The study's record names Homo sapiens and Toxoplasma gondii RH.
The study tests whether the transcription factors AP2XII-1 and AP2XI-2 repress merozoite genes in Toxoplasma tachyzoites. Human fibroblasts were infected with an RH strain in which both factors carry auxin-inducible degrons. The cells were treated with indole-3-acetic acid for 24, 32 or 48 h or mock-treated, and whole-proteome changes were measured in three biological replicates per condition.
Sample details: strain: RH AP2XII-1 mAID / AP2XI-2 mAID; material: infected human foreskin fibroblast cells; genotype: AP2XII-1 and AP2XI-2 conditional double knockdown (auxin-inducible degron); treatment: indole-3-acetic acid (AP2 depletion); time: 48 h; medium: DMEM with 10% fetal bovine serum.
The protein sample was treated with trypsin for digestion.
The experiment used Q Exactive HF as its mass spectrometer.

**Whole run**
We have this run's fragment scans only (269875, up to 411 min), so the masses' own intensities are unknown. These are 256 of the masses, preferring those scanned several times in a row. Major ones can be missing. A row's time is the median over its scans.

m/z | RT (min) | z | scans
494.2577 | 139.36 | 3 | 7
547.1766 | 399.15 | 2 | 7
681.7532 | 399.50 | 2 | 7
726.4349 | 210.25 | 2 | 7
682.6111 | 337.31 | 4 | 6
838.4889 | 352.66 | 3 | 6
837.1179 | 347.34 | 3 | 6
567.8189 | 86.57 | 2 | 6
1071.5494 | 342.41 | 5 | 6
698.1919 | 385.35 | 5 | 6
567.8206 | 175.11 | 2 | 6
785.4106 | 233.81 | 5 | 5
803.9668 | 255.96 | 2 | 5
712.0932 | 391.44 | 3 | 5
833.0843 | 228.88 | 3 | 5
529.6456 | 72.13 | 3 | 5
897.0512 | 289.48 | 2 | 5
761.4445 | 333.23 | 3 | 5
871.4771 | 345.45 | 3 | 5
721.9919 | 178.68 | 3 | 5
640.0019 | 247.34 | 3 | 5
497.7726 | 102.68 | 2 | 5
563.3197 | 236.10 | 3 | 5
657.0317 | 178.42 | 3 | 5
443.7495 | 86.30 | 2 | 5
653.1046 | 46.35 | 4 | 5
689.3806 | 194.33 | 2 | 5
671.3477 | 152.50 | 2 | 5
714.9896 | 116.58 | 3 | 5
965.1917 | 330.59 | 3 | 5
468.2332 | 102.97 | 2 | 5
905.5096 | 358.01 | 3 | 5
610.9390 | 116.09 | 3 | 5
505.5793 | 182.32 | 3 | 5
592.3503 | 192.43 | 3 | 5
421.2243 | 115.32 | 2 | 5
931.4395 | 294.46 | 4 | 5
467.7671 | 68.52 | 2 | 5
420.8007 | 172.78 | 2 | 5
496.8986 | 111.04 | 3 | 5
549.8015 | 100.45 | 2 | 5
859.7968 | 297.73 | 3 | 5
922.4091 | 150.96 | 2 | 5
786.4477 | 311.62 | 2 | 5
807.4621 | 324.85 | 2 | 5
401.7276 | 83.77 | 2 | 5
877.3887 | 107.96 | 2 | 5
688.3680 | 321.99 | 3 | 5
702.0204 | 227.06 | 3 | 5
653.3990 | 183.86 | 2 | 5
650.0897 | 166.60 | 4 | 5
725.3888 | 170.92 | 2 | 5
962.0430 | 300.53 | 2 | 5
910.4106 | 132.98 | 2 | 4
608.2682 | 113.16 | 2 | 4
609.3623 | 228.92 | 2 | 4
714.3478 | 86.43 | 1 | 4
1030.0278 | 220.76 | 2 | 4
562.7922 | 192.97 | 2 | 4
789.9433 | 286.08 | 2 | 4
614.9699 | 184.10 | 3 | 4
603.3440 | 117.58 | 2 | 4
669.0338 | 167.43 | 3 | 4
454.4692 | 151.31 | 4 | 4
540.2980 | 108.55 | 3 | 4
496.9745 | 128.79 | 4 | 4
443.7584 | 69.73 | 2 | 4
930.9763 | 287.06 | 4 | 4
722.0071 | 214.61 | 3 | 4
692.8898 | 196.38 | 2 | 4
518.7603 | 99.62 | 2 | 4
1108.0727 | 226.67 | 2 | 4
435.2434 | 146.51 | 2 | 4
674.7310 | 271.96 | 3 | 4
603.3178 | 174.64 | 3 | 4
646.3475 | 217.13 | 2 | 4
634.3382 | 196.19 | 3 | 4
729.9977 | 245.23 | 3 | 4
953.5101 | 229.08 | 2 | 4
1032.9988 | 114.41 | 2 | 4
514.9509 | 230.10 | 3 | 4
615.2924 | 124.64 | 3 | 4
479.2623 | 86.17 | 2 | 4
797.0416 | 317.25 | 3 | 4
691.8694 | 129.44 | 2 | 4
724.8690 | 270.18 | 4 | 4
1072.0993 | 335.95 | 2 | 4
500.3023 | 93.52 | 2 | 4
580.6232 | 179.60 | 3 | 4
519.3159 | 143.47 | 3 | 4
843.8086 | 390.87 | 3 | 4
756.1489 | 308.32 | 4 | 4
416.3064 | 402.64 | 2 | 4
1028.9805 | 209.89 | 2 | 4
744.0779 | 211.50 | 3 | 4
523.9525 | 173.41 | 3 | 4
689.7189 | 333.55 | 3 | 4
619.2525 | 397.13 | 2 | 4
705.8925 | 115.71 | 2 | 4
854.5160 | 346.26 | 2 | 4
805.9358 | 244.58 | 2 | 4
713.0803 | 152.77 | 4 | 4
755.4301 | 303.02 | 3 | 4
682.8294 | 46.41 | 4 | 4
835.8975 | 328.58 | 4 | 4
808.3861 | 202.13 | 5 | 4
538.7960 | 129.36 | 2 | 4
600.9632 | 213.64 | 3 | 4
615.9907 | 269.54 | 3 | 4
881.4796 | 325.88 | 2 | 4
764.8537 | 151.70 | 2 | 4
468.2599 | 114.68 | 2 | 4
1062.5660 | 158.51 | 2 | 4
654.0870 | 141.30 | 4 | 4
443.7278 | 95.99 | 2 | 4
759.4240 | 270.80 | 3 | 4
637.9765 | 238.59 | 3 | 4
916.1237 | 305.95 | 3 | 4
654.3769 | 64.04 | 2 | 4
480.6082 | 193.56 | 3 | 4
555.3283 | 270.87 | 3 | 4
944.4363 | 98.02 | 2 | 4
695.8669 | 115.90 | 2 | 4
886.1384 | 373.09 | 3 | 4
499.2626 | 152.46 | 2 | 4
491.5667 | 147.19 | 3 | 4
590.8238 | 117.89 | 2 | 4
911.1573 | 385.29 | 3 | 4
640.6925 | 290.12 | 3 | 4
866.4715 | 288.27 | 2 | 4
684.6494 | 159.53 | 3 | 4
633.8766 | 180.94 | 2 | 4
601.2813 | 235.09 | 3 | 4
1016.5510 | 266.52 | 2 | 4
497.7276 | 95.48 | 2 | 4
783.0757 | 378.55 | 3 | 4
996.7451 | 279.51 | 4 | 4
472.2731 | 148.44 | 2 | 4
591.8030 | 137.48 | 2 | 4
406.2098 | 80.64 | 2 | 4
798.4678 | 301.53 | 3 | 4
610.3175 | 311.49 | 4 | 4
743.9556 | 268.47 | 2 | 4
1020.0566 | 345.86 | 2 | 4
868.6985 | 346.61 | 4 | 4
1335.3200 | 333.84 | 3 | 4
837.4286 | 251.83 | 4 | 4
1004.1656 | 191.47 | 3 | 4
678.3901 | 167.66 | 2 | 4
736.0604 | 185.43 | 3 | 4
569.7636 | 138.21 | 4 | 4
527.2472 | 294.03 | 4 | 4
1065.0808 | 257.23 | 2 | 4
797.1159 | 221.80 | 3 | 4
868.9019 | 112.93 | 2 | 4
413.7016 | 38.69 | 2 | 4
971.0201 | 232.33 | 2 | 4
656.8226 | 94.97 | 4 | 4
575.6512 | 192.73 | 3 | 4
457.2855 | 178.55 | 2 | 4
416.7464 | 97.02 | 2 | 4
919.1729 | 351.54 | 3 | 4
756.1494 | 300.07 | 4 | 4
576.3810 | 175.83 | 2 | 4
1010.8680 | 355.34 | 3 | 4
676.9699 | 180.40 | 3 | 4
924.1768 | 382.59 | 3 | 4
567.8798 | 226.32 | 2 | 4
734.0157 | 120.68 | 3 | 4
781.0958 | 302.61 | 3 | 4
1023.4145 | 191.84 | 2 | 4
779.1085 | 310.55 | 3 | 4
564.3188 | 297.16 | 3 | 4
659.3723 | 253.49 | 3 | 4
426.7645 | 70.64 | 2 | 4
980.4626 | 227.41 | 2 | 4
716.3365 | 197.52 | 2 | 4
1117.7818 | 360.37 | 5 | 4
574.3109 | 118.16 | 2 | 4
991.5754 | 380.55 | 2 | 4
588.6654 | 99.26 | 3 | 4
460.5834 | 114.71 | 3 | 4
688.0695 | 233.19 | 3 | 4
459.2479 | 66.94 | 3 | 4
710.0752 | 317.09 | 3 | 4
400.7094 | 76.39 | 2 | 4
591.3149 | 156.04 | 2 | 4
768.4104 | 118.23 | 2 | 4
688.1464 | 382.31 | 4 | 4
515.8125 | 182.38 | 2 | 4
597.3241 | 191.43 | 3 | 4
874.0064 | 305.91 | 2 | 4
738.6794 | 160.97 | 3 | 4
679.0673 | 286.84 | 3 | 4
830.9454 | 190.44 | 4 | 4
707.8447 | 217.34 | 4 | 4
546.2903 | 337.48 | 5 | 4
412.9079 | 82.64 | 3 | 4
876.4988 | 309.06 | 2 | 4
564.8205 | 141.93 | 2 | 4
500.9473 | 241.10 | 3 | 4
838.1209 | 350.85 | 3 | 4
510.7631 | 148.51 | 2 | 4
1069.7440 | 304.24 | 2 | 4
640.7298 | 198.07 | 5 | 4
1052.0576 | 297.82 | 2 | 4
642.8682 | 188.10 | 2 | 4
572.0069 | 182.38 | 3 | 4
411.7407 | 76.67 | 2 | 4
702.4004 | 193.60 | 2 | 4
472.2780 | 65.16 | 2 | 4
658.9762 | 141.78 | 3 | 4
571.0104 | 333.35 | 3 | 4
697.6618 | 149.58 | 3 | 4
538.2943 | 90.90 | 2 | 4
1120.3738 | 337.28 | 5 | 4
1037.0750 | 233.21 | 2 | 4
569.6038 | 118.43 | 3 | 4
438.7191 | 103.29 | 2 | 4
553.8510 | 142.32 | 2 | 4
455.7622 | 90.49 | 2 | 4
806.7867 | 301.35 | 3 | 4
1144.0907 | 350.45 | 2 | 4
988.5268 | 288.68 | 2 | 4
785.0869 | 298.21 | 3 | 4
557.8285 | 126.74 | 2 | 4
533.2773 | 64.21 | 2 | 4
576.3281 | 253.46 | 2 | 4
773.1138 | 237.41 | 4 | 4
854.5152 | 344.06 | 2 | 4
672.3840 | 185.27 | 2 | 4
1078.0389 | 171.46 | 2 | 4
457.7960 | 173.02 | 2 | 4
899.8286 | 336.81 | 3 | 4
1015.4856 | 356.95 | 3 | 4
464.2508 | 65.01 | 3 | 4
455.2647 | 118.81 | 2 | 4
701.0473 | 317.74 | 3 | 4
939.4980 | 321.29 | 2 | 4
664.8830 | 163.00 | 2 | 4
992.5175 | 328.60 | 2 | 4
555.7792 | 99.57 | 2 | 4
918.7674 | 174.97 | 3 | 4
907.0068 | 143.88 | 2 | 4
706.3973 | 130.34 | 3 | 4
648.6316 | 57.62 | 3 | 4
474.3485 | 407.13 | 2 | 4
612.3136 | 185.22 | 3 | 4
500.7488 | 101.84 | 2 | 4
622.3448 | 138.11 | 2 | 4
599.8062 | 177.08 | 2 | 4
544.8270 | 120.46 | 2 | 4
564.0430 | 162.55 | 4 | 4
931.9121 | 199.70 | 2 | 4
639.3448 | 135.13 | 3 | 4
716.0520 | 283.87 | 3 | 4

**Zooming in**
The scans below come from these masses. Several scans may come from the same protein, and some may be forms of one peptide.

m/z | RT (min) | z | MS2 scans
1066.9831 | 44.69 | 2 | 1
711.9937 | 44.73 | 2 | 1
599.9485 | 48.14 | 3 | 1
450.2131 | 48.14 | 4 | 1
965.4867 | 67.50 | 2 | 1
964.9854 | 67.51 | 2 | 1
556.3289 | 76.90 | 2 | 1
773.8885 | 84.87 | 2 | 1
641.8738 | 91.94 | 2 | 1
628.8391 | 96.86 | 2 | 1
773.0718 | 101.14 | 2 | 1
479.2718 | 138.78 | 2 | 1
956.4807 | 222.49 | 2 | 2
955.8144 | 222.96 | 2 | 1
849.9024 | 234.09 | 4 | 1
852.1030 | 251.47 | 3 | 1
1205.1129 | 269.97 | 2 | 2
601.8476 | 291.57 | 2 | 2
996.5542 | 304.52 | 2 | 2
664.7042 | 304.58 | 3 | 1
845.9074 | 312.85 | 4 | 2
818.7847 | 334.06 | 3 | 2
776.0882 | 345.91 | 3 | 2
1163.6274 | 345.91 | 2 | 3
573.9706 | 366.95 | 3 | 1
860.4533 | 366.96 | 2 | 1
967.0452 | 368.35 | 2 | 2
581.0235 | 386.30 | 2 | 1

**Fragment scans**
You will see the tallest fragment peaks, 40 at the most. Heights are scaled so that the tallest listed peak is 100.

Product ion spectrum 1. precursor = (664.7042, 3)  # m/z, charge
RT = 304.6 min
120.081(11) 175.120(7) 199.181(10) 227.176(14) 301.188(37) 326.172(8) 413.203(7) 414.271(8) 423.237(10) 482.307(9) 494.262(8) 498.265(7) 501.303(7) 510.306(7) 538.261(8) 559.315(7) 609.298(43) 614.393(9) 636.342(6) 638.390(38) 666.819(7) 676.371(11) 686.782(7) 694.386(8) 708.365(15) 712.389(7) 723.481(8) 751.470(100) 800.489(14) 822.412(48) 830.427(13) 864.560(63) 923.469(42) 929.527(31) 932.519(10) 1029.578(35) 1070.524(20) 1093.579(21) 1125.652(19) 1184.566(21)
Peak identities:
immonium F 120.081
y(1) 175.120
a(2) 199.181
b(2) 227.176
y(3) 423.237
y(4) 538.261
y(5) 609.298
y(6) 708.365
y(7) 822.412
y(8) 923.469
y(9) 1070.524
y(10) 1184.566
Leading candidate: ILLIGGGIANFTNVADTFR (prob. 99%)
Likely interfering peptide: KADLPLIIPVESVLSIPGK (3+, m/z 663.74): y(3) 301.188, y(4) 414.271, y(5) 501.303, b(6) 638.390, b(7) 751.470, y(8) 800.489, b(8) 864.560, y(9) 929.527, y(11) 1125.652

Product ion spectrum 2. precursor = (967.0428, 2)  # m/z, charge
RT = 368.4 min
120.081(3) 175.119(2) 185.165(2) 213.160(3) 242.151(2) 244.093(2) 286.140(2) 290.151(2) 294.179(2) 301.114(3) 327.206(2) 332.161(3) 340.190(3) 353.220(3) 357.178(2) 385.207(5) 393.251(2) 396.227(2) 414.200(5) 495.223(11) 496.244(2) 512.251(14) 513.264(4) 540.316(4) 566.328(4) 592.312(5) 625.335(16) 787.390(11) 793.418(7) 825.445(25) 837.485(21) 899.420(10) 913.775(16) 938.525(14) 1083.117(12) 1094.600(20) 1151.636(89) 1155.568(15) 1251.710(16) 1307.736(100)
Peak identities:
immonium F 120.081
a(2) 185.165
b(2) 213.160
QL internal 242.151
DQ internal 244.093
LGD internal 286.140
y(2) 294.179
GDQ internal 301.114
LW[+31.9898] internal 332.161
DQL internal 357.178
b(4) 385.207
y(3)-NH3 495.223
b(5)-NH3 496.244
y(3) 512.251
b(5) 513.264
LLW[+31.9898]F internal 592.312
y(4) 625.335
y(6) 825.445
y(7) 938.525
y(10) 1151.636
y(12) 1307.736
Leading candidate: VLGDQLGVGGVISLLW[+31.9898]FK (prob. 90%)

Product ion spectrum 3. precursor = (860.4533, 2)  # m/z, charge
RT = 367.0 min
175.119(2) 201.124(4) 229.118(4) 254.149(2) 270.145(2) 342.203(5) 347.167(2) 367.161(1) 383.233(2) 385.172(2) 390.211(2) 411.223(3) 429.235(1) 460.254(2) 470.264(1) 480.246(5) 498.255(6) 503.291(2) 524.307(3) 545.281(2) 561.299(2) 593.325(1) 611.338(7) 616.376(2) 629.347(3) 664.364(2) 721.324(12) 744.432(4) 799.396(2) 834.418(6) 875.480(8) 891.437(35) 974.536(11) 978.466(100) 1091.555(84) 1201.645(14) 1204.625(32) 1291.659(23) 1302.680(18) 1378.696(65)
Peak identities:
y(1) 175.119
a(2) 201.124
b(2) 229.118
b(3) 342.203
y(3) 347.167
b(4)-H2O 411.223
b(4) 429.235
y(4) 460.254
b(5)-H2O 498.255
y(5) 561.299
b(6)-H2O 611.338
b(6) 629.347
y(6) 721.324
y(7) 834.418
y(8) 891.437
y(9) 978.466
y(10) 1091.555
y(11) 1204.625
y(12) 1291.659
y(13) 1378.696
Leading candidate: DLISSLISGLC[+57.0215]TIGDR (prob. 99%)

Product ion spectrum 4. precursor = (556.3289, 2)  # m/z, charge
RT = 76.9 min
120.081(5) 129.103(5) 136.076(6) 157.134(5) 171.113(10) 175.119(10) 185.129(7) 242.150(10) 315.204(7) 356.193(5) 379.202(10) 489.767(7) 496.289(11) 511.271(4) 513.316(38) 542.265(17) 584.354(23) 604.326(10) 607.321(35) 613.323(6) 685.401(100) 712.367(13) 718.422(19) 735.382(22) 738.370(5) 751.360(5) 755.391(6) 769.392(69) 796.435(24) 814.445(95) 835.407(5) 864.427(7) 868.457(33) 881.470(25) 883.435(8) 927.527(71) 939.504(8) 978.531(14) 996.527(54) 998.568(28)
Peak identities:
a(2) 157.134
y(1) 175.119
b(2) 185.129
y(4)-NH3 496.289
y(4) 513.316
y(5) 584.354
y(6) 685.401
y(7)-H2O 796.435
y(7) 814.445
y(8) 927.527
y(9) 998.568
Leading candidate: LALETAPQLR (prob. 99%)
Likely interfering peptide: IGAVGGIYTMK (2+, m/z 555.31): b(2) 171.113, b(3) 242.150, y(3) 379.202, y(4) 542.265, y(7) 769.392, y(8) 868.457, y(9) 939.504, y(10) 996.527

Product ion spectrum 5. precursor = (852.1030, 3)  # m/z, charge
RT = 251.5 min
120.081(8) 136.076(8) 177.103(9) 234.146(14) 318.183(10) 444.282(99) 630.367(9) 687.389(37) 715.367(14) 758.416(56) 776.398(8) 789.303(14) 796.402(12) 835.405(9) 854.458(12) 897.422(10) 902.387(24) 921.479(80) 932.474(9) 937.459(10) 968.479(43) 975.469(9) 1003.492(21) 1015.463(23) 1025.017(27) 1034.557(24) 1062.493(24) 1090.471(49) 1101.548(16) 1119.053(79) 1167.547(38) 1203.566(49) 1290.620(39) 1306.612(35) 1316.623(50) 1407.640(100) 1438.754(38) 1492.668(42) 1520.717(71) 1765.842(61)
Peak identities:
immonium F 120.081
immonium Y 136.076
a(2) 177.103
y(2) 234.146
b(3) 318.183
y(4) 444.282
y(5) 630.367
y(6) 687.389
y(7) 758.416
y(8) 921.479
y(17)^2+ 968.479
y(18)^2+ 1025.017
y(9) 1034.557
y(20)^2+ 1119.053
b(13) 1407.640
b(14) 1520.717
Leading candidate: GFISTISDDRGEELLYAGWPISK (prob. 99%)

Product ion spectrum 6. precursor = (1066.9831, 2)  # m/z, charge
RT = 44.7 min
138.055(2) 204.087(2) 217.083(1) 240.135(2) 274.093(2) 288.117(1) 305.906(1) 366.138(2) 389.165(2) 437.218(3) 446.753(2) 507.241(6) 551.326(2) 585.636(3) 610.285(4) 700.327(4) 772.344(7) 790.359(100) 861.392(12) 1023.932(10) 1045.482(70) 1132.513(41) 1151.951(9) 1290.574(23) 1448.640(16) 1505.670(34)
Peak identities:
TD internal 217.083
PAA internal 240.135
b(3) 288.117
b(4) 389.165
y(5) 507.241
b(7)-H2O 610.285
b(9) 772.344
y(8) 790.359
y(9) 861.392
y(11) 1045.482
y(12) 1132.513
y(14) 1290.574
y(16) 1448.640
y(17) 1505.670
Leading candidate: ATDTPAAGSASASPSAPGESGSEK (prob. 90%)

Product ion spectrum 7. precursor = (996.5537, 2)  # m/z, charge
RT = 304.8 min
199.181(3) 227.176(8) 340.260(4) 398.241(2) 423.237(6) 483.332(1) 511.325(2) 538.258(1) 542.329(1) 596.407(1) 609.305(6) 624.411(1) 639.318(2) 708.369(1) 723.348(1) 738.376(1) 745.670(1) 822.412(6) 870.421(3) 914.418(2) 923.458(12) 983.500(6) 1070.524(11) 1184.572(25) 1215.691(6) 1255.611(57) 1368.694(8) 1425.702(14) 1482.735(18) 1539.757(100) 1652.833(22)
Same neutral mass as scan 1, at another charge and at about the same time. The peaks in common include scan 1's y(3), y(4), y(5), y(6), y(7), y(8), y(9) and y(10).
Peak identities:
a(2) 199.181
b(2) 227.176
b(3) 340.260
y(3) 423.237
y(4) 538.258
y(5) 609.305
b(7) 624.411
y(6) 708.369
y(7) 822.412
y(8) 923.458
y(9) 1070.524
y(10) 1184.572
y(11) 1255.611
y(12) 1368.694
y(13) 1425.702
y(14) 1482.735
y(15) 1539.757
y(16) 1652.833
Leading candidate: ILLIGGGIANFTNVADTFR (prob. 99%)

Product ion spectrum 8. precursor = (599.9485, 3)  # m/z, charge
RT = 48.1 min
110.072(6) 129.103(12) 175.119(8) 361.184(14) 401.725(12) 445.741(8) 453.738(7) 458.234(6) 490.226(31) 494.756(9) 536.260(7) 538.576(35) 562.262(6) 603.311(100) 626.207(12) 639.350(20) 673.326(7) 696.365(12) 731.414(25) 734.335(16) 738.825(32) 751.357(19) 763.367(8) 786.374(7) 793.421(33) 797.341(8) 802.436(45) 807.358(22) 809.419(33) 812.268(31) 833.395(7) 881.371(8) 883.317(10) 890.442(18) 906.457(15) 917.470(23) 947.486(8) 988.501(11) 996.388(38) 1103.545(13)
Peak identities:
immonium H 110.072
y(1) 175.119
y(3) 361.184
y(7)^2+ 401.725
y(4) 490.226
y(9)^2+ 494.756
y(14)^3+ 538.576
y(5) 603.311
y(6) 731.414
y(13)^2+ 738.825
y(7) 802.436
y(14)^2+ 807.358
b(8) 881.371
y(8) 917.470
y(9) 988.501
b(9) 996.388
y(10) 1103.545
Leading candidate: ALHDEEDADAKLEGER (prob. 99%)

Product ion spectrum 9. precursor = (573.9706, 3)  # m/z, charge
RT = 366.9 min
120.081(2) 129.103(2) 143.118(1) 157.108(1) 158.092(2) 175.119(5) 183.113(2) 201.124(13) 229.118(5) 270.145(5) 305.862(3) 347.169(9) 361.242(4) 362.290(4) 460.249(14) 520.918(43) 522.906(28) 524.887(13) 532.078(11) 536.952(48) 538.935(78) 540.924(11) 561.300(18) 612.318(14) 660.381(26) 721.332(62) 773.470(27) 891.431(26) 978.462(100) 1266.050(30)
The same neutral mass as scan 3, at another charge and at about the same time. Shared peaks include that scan's b(2), y(1), y(3), y(4), y(5), y(6), y(8) and y(9).
Peak identities:
y(1)-H2O 157.108
y(1)-NH3 158.092
y(1) 175.119
a(2) 201.124
b(2) 229.118
y(3) 347.169
y(4) 460.249
y(5) 561.300
y(6) 721.332
y(8) 891.431
y(9) 978.462
Leading candidate: DLISSLISGLC[+57.0215]TIGDR (prob. 99%)

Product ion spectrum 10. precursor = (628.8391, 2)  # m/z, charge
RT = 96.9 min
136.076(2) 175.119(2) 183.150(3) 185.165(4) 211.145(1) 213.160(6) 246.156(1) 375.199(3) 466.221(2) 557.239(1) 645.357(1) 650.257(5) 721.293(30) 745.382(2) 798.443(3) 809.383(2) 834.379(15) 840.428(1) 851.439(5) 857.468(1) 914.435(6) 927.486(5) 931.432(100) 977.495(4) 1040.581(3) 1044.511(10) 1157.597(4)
Peak identities:
y(1) 175.119
IP-CO internal 183.150
a(2) 185.165
IP internal 211.145
b(2) 213.160
y(2) 246.156
y(3) 375.199
y(8)^2+ 466.221
PIAC[+57.0215]D internal 557.239
y(5) 650.257
y(6) 721.293
y(7) 834.379
y(8) 931.432
y(9) 1044.511
y(10) 1157.597
Leading candidate: VLIPIAC[+57.0215]DEAR (prob. 99%)

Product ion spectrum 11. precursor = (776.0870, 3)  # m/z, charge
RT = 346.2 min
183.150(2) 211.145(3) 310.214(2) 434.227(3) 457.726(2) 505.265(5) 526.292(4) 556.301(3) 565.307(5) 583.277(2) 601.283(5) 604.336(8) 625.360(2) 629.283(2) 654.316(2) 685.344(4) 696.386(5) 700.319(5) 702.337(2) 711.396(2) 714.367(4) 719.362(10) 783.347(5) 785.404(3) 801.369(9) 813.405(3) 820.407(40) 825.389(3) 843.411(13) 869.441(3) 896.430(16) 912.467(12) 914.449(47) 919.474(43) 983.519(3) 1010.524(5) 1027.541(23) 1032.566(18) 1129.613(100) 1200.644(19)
Peak identities:
PL-CO internal 183.150
PL internal 211.145
PLV internal 310.214
y(4) 434.227
y(5) 505.265
PLVTD internal 526.292
y(11)-H2O^2+ 556.301
y(11)^2+ 565.307
b(5)-H2O 583.277
b(5) 601.283
y(6) 604.336
PLVTDV internal 625.360
y(7)-NH3 702.337
b(6) 714.367
y(7) 719.362
y(8) 820.407
b(7)-H2O 825.389
b(7) 843.411
b(8)-H2O 896.430
b(8) 914.449
y(9) 919.474
y(19)-H2O^2+ 983.519
b(9)-NH3 1010.524
b(9) 1027.541
y(10) 1032.566
y(11) 1129.613
y(12) 1200.644
Leading candidate: LTQEELEALVAPLVTDVATDAK (prob. 99%)

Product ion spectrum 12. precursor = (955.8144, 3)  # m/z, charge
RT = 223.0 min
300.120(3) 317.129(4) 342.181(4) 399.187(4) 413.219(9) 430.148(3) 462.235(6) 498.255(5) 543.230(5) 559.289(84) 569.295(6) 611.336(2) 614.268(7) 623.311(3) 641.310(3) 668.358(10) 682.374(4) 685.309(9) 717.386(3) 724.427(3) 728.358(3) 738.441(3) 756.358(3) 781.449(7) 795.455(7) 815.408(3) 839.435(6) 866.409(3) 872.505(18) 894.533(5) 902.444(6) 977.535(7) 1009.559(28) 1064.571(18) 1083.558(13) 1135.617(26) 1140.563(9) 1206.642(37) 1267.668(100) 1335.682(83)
Peak identities:
b(3) 317.129
y(7) 872.505
y(8) 1009.559
y(19)^2+ 1083.558
y(20)^2+ 1140.563
y(11) 1335.682
Leading candidate: GVC[+57.0215]VAVNSATDLTELPNDHPWLLTSR (prob. 60%)

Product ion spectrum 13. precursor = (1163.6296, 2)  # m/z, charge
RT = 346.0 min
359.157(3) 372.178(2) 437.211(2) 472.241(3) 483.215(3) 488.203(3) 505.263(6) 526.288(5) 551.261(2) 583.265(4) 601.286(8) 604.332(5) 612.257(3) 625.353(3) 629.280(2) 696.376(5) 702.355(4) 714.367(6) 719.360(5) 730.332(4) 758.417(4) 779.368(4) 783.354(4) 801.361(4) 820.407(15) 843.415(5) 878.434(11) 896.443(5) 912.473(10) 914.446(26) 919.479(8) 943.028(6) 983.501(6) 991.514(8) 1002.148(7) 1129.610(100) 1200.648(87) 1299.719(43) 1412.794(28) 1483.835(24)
Same neutral mass as scan 11, at another charge and at about the same time. Shared peaks include scan 11's b(8), y(5), y(6), y(7), y(8), y(9), y(11) and y(12).
Peak identities:
TQE internal 359.157
EEL internal 372.178
b(4) 472.241
TQEE internal 488.203
y(5) 505.263
PLVTD internal 526.288
b(5)-H2O 583.265
b(5) 601.286
y(6) 604.332
PLVTDV internal 625.353
b(6) 714.367
y(7) 719.360
y(8) 820.407
b(7) 843.415
b(8)-H2O 896.443
b(8) 914.446
y(9) 919.479
y(11) 1129.610
y(12) 1200.648
y(13) 1299.719
y(14) 1412.794
y(15) 1483.835
Leading candidate: LTQEELEALVAPLVTDVATDAK (prob. 99%)

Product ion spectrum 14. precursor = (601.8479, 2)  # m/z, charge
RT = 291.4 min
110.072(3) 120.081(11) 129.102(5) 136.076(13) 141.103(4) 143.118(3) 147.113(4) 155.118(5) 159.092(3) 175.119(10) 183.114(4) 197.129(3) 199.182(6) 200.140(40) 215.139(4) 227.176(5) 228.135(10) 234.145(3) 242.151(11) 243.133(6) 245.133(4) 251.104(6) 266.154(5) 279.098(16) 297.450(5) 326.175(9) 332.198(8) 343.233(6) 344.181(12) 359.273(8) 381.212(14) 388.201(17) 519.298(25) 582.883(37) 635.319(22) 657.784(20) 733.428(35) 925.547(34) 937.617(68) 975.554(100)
Peak identities:
y(1)-H2O 129.102
y(1) 147.113
TL-H2O internal 197.129
IL-CO internal 199.182
a(2) 200.140
TL internal 215.139
IL internal 227.176
b(2) 228.135
LQ internal 242.151
LE internal 243.133
LET-H2O internal 326.175
LET internal 344.181
y(3)-H2O 388.201
y(4) 519.298
y(6) 733.428
b(8) 925.547
y(8) 975.554
Leading candidate: NILETLLQMK (prob. 40%)

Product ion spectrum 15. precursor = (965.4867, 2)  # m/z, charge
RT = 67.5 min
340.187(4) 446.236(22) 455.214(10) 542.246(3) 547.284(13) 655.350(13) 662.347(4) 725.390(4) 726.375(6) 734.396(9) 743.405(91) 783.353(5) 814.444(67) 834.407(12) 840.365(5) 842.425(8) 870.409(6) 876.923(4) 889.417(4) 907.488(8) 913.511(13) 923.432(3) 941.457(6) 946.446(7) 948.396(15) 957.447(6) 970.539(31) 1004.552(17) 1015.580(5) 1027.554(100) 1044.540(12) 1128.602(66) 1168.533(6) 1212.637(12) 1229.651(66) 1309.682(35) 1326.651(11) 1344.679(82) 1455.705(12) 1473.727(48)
Peak identities:
PLE internal 340.187
y(4) 446.236
PLED internal 455.214
y(5) 547.284
y(7)-H2O 725.390
y(7)-NH3 726.375
y(7) 743.405
b(8)-H2O 783.353
y(8) 814.444
y(17)^2+ 842.425
y(9) 913.511
y(10) 970.539
y(11) 1027.554
y(12) 1128.602
y(13) 1229.651
y(14) 1344.679
y(15)-H2O 1455.705
y(15) 1473.727
Leading candidate: GTSPLEDTTGGVAPVTPSSR isolated at M+1 (prob. 99%)

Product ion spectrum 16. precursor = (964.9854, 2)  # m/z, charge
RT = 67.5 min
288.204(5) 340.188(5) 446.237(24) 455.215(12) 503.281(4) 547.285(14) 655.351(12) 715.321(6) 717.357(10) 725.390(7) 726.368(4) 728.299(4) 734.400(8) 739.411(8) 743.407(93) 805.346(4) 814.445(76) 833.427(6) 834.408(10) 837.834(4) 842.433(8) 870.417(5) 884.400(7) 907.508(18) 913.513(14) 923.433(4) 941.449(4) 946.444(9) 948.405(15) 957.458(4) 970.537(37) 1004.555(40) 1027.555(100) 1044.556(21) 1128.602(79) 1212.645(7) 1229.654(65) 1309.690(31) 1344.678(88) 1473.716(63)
Peak identities:
PLE internal 340.188
y(4) 446.237
PLED internal 455.215
y(5) 547.285
y(7)-H2O 725.390
y(7) 743.407
y(8) 814.445
y(17)-H2O^2+ 833.427
y(17)^2+ 842.433
b(9)-H2O 884.400
y(9) 913.513
y(10) 970.537
y(11) 1027.555
y(12) 1128.602
y(13) 1229.654
y(14) 1344.678
y(15) 1473.716
Leading candidate: GTSPLEDTTGGVAPVTPSSR (prob. 99%)

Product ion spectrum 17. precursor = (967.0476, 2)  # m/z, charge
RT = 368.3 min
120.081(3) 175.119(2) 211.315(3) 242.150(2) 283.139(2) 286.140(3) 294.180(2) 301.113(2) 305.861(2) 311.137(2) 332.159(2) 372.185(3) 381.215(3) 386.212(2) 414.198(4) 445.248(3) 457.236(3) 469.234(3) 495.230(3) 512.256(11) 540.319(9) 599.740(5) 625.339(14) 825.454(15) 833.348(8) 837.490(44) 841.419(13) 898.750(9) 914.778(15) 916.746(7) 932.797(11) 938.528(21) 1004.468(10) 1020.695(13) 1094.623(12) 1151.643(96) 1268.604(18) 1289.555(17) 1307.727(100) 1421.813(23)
Peak identities:
immonium F 120.081
QL internal 242.150
LGD internal 286.140
y(2) 294.180
GDQ internal 301.113
LW[+31.9898] internal 332.159
LGDQ internal 414.198
y(3)-NH3 495.230
y(3) 512.256
y(4) 625.339
y(6) 825.454
y(7) 938.528
y(9) 1094.623
y(10) 1151.643
y(12) 1307.727
b(15) 1421.813
Leading candidate: VLGDQLGVGGVISLLW[+31.9898]FK (prob. 40%)

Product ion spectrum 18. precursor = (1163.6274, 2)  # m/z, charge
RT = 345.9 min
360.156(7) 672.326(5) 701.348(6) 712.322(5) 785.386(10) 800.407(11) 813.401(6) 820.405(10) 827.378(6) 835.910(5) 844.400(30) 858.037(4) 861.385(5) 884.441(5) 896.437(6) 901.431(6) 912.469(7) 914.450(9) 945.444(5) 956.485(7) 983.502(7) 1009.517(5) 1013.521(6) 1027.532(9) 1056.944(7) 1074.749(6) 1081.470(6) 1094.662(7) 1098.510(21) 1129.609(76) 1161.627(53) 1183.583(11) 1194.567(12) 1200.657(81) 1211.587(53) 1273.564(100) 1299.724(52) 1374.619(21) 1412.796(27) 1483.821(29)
The same neutral mass as scan 11, in a different charge state and at about the same time. Shared peaks include scan 11's b(8), b(9), y(8), y(11) and y(12).
Peak identities:
y(7)-H2O 701.348
y(8) 820.405
b(8)-H2O 896.437
b(8) 914.450
b(9)-H2O 1009.517
b(9) 1027.532
y(11) 1129.609
y(12) 1200.657
y(13) 1299.724
y(14) 1412.796
y(15) 1483.821
Leading candidate: LTQEELEALVAPLVTDVATDAK (prob. 90%)

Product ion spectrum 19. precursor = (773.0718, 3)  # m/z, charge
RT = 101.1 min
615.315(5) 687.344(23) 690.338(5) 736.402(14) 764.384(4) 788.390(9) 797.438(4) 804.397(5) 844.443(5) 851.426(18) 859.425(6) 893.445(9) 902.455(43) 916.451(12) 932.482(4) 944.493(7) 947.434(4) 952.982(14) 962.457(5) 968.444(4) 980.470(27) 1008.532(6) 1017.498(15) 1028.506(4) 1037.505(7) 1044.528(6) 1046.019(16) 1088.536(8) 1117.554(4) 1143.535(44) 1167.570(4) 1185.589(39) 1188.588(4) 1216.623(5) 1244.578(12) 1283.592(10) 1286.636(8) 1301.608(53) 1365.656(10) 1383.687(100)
Peak identities:
y(6) 687.344
y(7) 788.390
y(16)^2+ 804.397
y(8) 859.425
y(18)-H2O^2+ 893.445
y(18)^2+ 902.455
y(9) 916.451
y(19)^2+ 952.982
y(10) 1017.498
y(20)-NH3^2+ 1037.505
y(20)^2+ 1046.019
y(11) 1088.536
y(12)-H2O 1167.570
y(12) 1185.589
y(13) 1286.636
y(14) 1383.687
Leading candidate: LLWTPVSHPTPATGATPETGQR (prob. 99%)
Likely interfering peptide: DQGTYEDYVEGLR (2+, m/z 772.85): y(6) 736.402, y(7) 851.426, y(8) 980.470, y(9) 1143.535, y(10) 1244.578, y(11) 1301.608

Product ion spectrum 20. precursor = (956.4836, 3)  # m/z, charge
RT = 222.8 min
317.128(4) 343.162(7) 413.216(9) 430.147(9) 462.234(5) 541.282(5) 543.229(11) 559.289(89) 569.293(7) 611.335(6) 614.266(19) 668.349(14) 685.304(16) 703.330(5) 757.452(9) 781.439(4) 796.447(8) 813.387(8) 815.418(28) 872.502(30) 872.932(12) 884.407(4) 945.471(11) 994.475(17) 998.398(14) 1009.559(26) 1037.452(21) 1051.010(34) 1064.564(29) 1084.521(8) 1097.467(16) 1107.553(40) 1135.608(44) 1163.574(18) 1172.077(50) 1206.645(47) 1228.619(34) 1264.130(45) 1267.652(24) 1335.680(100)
Peak identities:
b(3) 317.128
y(11)^2+ 668.349
y(7) 872.502
y(16)-NH3^2+ 945.471
y(8) 1009.559
y(9)-NH3 1107.553
y(11) 1335.680
Leading candidate: GVC[+57.0215]VAVNSATDLTELPNDHPWLLTSR isolated at M+2 (prob. 60%)

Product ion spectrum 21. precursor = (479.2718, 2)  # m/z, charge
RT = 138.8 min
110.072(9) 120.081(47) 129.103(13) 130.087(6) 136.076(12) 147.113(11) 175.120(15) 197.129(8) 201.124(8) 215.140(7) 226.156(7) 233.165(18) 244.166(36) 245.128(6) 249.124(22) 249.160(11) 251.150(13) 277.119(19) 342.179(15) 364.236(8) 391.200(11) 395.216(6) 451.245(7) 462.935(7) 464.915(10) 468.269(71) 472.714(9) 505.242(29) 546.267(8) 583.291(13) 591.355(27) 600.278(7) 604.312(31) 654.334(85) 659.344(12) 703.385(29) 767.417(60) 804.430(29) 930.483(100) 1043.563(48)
Peak identities:
y(1)-H2O 129.103
y(1)-NH3 130.087
y(1) 147.113
b(2) 226.156
y(2) 244.166
y(3) 391.200
Leading candidate: KPQRGM[+15.9949]PK (prob. 80%)

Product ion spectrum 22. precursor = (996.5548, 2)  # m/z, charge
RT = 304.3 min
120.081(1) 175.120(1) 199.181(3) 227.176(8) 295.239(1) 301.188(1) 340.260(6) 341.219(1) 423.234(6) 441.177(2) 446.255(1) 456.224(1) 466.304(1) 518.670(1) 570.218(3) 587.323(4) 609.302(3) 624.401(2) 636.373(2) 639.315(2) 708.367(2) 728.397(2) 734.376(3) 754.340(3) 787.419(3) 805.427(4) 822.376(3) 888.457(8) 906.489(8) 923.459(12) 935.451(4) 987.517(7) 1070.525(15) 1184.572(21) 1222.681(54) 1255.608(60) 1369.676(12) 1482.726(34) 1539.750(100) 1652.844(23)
Same precursor as scan 7. Recurring here: scan 7's y(6), y(8), y(9), y(10), y(11), y(14), y(15) and y(16).
Peak identities:
immonium F 120.081
y(1) 175.120
a(2) 199.181
b(2) 227.176
b(3) 340.260
LIGG internal 341.219
y(3) 423.234
y(5) 609.302
b(7) 624.401
y(6) 708.367
y(8) 923.459
y(9) 1070.525
y(10) 1184.572
y(11) 1255.608
y(14) 1482.726
y(15) 1539.750
y(16) 1652.844
Leading candidate: ILLIGGGIANFTNVADTFR (prob. 99%)

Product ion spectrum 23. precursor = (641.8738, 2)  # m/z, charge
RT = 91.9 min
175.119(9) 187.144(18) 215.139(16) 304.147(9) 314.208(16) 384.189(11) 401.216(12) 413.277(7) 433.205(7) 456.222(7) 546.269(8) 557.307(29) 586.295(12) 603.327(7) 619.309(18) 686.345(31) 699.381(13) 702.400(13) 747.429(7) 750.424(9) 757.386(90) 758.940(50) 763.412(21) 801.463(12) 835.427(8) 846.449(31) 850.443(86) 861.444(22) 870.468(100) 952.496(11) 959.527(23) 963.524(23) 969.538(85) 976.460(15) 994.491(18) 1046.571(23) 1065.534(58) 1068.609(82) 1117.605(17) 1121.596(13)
Peak identities:
y(1) 175.119
a(2) 187.144
b(2) 215.139
b(3) 314.208
y(3)-NH3 384.189
y(3) 401.216
b(4) 413.277
y(5) 557.307
y(6) 686.345
y(7) 757.386
y(8) 870.468
y(9) 969.538
y(10) 1068.609
Leading candidate: TIVVIAEGVPER (prob. 99%)

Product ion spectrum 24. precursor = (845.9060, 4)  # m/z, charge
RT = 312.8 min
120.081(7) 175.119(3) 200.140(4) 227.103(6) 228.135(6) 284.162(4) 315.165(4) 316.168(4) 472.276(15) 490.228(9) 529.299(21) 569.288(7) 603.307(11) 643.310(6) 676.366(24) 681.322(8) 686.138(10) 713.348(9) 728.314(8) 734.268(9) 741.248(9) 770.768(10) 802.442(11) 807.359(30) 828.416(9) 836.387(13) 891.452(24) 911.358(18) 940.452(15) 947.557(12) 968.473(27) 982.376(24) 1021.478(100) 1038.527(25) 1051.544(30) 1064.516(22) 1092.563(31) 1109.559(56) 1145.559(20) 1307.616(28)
Compared with scan 8, this peptide measures about 1582.77 Da heavier. Recurring here: that scan's y(1), y(4), y(5), y(7) and y(14)^2+.
Peak identities:
immonium F 120.081
y(1) 175.119
PFA internal 316.168
y(4) 490.228
y(5) 603.307
y(12)^2+ 681.322
y(7) 802.442
y(14)^2+ 807.359
y(18)^2+ 1021.478
Leading candidate: VFGPETYMTSIIPFALHDEEDADAKLEGER (prob. 60%)
Likely interfering peptide: NLSPVVSNELLEQAFSQFGPVEK (3+, m/z 844.77): b(2) 228.135, b(3) 315.165, y(4) 472.276, y(5) 529.299, y(6) 676.366, y(8) 891.452, y(9) 1038.527, y(10) 1109.559

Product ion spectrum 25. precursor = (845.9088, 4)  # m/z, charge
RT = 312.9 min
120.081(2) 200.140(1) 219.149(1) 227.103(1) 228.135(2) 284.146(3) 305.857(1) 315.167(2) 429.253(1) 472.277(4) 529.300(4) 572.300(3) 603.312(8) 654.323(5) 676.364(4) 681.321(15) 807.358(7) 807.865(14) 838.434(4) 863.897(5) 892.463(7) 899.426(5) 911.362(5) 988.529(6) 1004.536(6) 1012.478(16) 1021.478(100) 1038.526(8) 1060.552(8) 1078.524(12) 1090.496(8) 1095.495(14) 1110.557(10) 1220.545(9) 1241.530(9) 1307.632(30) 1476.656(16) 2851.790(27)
Peak identities:
immonium F 120.081
AK internal 200.140
a(2) 219.149
PE internal 227.103
IPFA internal 429.253
y(5) 603.312
y(12)^2+ 681.321
y(14)^2+ 807.358
y(15)^2+ 863.897
y(16)^2+ 899.426
y(18)-H2O^2+ 1012.478
y(18)^2+ 1021.478
b(10)-H2O 1095.495
y(13) 1476.656
Leading candidate: VFGPETYMTSIIPFALHDEEDADAKLEGER (prob. 60%)
Likely interfering peptide: NLSPVVSNELLEQAFSQFGPVEK (3+, m/z 844.77): b(2) 228.135, b(3) 315.167, y(4) 472.277, y(5) 529.300, y(6) 676.364, y(9) 1038.526

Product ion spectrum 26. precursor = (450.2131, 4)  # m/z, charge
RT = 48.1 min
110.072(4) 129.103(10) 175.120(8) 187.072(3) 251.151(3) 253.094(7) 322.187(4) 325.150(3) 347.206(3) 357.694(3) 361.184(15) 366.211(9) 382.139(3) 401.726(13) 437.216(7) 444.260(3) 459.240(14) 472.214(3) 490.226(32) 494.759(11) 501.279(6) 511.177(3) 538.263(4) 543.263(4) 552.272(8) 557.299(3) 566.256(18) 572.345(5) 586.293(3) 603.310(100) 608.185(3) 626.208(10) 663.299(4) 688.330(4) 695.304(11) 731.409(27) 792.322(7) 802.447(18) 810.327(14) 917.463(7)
The same neutral mass as scan 8, in a different charge state and at about the same time. The peaks in common include scan 8's y(3), y(4), y(5), y(6), y(7), y(7)^2+, y(8) and y(9)^2+.
Peak identities:
immonium H 110.072
y(1) 175.120
DA internal 187.072
LH internal 251.151
HD internal 253.094
b(3) 322.187
y(6)-NH3^2+ 357.694
y(3) 361.184
y(6)^2+ 366.211
HDE internal 382.139
y(7)^2+ 401.726
b(4) 437.216
y(8)^2+ 459.240
y(4)-H2O 472.214
y(4) 490.226
y(9)^2+ 494.759
HDEE internal 511.177
a(5) 538.263
y(10)-H2O^2+ 543.263
y(10)^2+ 552.272
b(5) 566.256
y(5)-NH3 586.293
y(5) 603.310
b(6) 695.304
y(6) 731.409
b(7)-H2O 792.322
y(7) 802.447
b(7) 810.327
y(8) 917.463
Leading candidate: ALHDEEDADAKLEGER (prob. 99%)

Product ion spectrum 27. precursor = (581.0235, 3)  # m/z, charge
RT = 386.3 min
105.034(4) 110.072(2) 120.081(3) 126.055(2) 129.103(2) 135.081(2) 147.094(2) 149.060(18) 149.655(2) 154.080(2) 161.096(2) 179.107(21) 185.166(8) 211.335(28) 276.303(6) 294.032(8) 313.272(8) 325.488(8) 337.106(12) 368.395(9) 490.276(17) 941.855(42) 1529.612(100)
Peak identities: none
Leading candidate: not identified

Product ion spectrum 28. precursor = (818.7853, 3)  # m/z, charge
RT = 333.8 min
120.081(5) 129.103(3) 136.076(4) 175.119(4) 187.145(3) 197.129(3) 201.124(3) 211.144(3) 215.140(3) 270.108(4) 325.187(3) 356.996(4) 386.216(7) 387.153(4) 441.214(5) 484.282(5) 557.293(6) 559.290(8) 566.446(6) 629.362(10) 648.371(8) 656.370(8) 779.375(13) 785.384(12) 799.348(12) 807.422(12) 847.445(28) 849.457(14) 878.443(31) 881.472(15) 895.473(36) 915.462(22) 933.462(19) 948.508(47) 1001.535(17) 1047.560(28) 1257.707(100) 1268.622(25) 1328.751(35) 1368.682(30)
Against scan 13, this peptide measures about 128.09 Da heavier. Moved by the same mass: scan 13's y(7) to 847.445 (y(8) here), y(8) to 948.508 (y(9) here), y(9) to 1047.560 (y(10) here), y(11) to 1257.707 (y(12) here), y(12) to 1328.751 (y(13) here).
Peak identities:
y(1)-H2O 129.103
a(2) 187.145
b(2)-H2O 197.129
VT internal 201.124
PL internal 211.144
b(2) 215.140
b(3)-H2O 325.187
QEE internal 387.153
y(12)^2+ 629.362
y(13)-NH3^2+ 656.370
y(8) 847.445
y(9) 948.508
y(10) 1047.560
y(12) 1257.707
y(13) 1328.751
Leading candidate: LTQEELEALVAPLVTDVATDAKK (prob. 90%)

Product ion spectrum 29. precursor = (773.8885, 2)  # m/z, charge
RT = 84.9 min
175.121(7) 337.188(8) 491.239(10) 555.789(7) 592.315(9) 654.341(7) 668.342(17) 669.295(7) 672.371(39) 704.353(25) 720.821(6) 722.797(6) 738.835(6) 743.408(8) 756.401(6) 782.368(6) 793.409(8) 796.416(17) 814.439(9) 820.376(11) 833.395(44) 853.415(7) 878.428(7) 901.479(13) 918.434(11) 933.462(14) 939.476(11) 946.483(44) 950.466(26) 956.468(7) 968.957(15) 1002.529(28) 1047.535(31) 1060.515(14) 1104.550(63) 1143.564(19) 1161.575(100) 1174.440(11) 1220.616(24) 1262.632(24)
Peak identities:
y(1) 175.121
y(4) 491.239
y(6) 704.353
y(7) 833.395
b(10)-H2O 939.476
y(8) 946.483
y(9) 1047.535
y(10) 1104.550
y(11)-H2O 1143.564
y(11) 1161.575
y(12) 1262.632
Leading candidate: IGNTGGTLENVMNAR (prob. 99%)

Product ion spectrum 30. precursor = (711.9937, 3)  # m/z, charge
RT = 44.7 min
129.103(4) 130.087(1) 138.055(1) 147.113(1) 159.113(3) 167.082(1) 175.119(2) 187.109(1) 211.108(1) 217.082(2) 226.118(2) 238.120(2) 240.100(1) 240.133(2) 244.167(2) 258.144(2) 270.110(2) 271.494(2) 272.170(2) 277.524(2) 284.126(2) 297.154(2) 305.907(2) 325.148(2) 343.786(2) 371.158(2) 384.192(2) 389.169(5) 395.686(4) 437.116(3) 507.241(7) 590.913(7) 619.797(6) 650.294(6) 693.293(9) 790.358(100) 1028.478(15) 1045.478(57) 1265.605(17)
Peak identities:
y(1)-H2O 129.103
y(1)-NH3 130.087
y(1) 147.113
TD internal 217.082
APG internal 226.118
PAA internal 240.133
y(2)-H2O 258.144
b(3)-H2O 270.110
PGE internal 284.126
PAAG internal 297.154
b(4)-H2O 371.158
b(4) 389.169
y(8)^2+ 395.686
y(5) 507.241
y(8) 790.358
y(11) 1045.478
Leading candidate: ATDTPAAGSASASPSAPGESGSEK isolated at M+1 (prob. 90%)

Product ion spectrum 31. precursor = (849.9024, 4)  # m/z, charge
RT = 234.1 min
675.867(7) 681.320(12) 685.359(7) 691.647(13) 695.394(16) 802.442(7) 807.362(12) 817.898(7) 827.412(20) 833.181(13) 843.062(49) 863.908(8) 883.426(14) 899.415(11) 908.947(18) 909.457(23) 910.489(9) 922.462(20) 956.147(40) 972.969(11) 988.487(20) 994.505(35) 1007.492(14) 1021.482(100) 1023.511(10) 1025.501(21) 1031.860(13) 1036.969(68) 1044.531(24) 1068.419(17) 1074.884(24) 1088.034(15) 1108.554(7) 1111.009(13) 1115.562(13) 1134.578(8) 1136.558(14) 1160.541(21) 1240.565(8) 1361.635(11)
Against scan 8, the neutral mass is about 1598.76 Da heavier. Shared peaks include scan 8's y(7), y(9) and y(14)^2+.
Peak identities:
y(12)^2+ 681.320
y(7) 802.442
y(14)^2+ 807.362
y(15)^2+ 863.908
y(16)^2+ 899.415
y(17)^2+ 972.969
y(9) 988.487
y(18)^2+ 1021.482
y(20)^2+ 1134.578
b(22)^2+ 1240.565
y(12) 1361.635
Leading candidate: VFGPETYM[+15.9949]TSIIPFALHDEEDADAKLEGER (prob. 90%)

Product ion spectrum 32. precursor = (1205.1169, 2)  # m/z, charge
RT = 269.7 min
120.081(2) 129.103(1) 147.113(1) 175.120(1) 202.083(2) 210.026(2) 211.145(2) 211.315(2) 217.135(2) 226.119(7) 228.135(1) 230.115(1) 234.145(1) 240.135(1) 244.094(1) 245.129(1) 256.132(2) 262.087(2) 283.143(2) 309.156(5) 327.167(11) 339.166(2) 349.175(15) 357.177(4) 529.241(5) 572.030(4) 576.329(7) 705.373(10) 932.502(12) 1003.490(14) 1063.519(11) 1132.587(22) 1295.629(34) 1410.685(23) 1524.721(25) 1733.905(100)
Peak identities:
immonium F 120.081
y(1)-H2O 129.103
y(1) 147.113
b(2) 202.083
PL internal 211.145
FP-CO internal 217.135
PQ internal 226.119
QV internal 228.135
QT internal 230.115
FP internal 245.129
PQT-H2O internal 309.156
PQT internal 327.167
EQV-H2O internal 339.166
EQV internal 357.177
y(5) 576.329
y(6) 705.373
y(8) 932.502
y(10) 1132.587
y(11) 1295.629
y(12) 1410.685
y(15) 1733.905
Leading candidate: SNFPQTPLIDYAEQVEQVTTK isolated at M+1 (prob. 90%)

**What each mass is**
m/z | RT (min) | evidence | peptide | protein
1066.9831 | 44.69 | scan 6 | ATDTPAAGSASASPSAPGESGSEK | ATP citrate synthase (A0A7J6K1M0)
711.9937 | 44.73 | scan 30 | ATDTPAAGSASASPSAPGESGSEK isolated at M+1 | ATP citrate synthase (A0A7J6K1M0)
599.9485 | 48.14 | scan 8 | ALHDEEDADAKLEGER | ATP citrate synthase (A0A7J6K1M0)
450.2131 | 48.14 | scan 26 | ALHDEEDADAKLEGER | ATP citrate synthase (A0A7J6K1M0)
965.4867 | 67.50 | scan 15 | GTSPLEDTTGGVAPVTPSSR isolated at M+1 | ATP citrate synthase (A0A7J6K1M0)
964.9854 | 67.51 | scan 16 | GTSPLEDTTGGVAPVTPSSR | ATP citrate synthase (A0A7J6K1M0)
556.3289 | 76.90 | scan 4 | LALETAPQLR | ATP citrate synthase (A0A7J6K1M0)
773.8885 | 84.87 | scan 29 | IGNTGGTLENVMNAR | ATP citrate synthase (A0A7J6K1M0)
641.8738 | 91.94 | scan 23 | TIVVIAEGVPER | ATP citrate synthase (A0A7J6K1M0)
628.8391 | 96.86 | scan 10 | VLIPIAC[+57.0215]DEAR | ATP citrate synthase (A0A7J6K1M0)
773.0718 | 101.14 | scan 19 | LLWTPVSHPTPATGATPETGQR | ATP citrate synthase (A0A7J6K1M0)
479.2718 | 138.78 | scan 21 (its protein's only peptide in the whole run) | KPQRGM[+15.9949]PK (uncertain) | MB21D2, if the peptide is right (rests on one peptide)
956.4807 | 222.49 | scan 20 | GVC[+57.0215]VAVNSATDLTELPNDHPWLLTSR isolated at M+2 (uncertain) | ATP citrate synthase (A0A7J6K1M0), if the peptide is right
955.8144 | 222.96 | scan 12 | GVC[+57.0215]VAVNSATDLTELPNDHPWLLTSR (uncertain) | ATP citrate synthase (A0A7J6K1M0), if the peptide is right
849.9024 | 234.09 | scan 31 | VFGPETYM[+15.9949]TSIIPFALHDEEDADAKLEGER | ATP citrate synthase (A0A7J6K1M0)
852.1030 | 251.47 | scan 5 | GFISTISDDRGEELLYAGWPISK | ATP citrate synthase (A0A7J6K1M0)
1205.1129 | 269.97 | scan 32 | SNFPQTPLIDYAEQVEQVTTK isolated at M+1 | ATP citrate synthase (A0A7J6K1M0)
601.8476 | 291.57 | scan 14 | NILETLLQMK (only a guess) | MRPS35, if the peptide is right
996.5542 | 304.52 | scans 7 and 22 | ILLIGGGIANFTNVADTFR | ATP citrate synthase (A0A7J6K1M0)
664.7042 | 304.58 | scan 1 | ILLIGGGIANFTNVADTFR | ATP citrate synthase (A0A7J6K1M0)
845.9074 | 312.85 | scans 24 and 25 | VFGPETYMTSIIPFALHDEEDADAKLEGER (uncertain) | ATP citrate synthase (A0A7J6K1M0), if the peptide is right
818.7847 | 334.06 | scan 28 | LTQEELEALVAPLVTDVATDAKK | ATP citrate synthase (A0A7J6K1M0)
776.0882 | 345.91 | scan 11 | LTQEELEALVAPLVTDVATDAK | ATP citrate synthase (A0A7J6K1M0)
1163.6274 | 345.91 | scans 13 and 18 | LTQEELEALVAPLVTDVATDAK | ATP citrate synthase (A0A7J6K1M0)
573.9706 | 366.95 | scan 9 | DLISSLISGLC[+57.0215]TIGDR | ATP citrate synthase (A0A7J6K1M0)
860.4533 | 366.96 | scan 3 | DLISSLISGLC[+57.0215]TIGDR | ATP citrate synthase (A0A7J6K1M0)
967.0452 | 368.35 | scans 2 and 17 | VLGDQLGVGGVISLLW[+31.9898]FK | ATP citrate synthase (A0A7J6K1M0)
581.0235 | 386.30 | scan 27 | not assigned | -

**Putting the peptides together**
- Scans 1, 2, 3, 4, 5, 6, 7, 8, 9, 10, 11, 13, 15, 16, 18, 19, 22, 23, 26, 28, 29, 30, 31 and 32: 16 peptides of ATP citrate synthase (TGRH88_043620, A0A7J6K1M0, Toxoplasma gondii). These scans cover residues 13-34, 181-191, 239-261, 423-441, 490-519, 567-586, 629-652, 758-779, 811-825, 1014-1054, 1094-1109 and 1171-1191 of its 1281 residues. Scans 12, 17, 20, 24 and 25 may belong here too.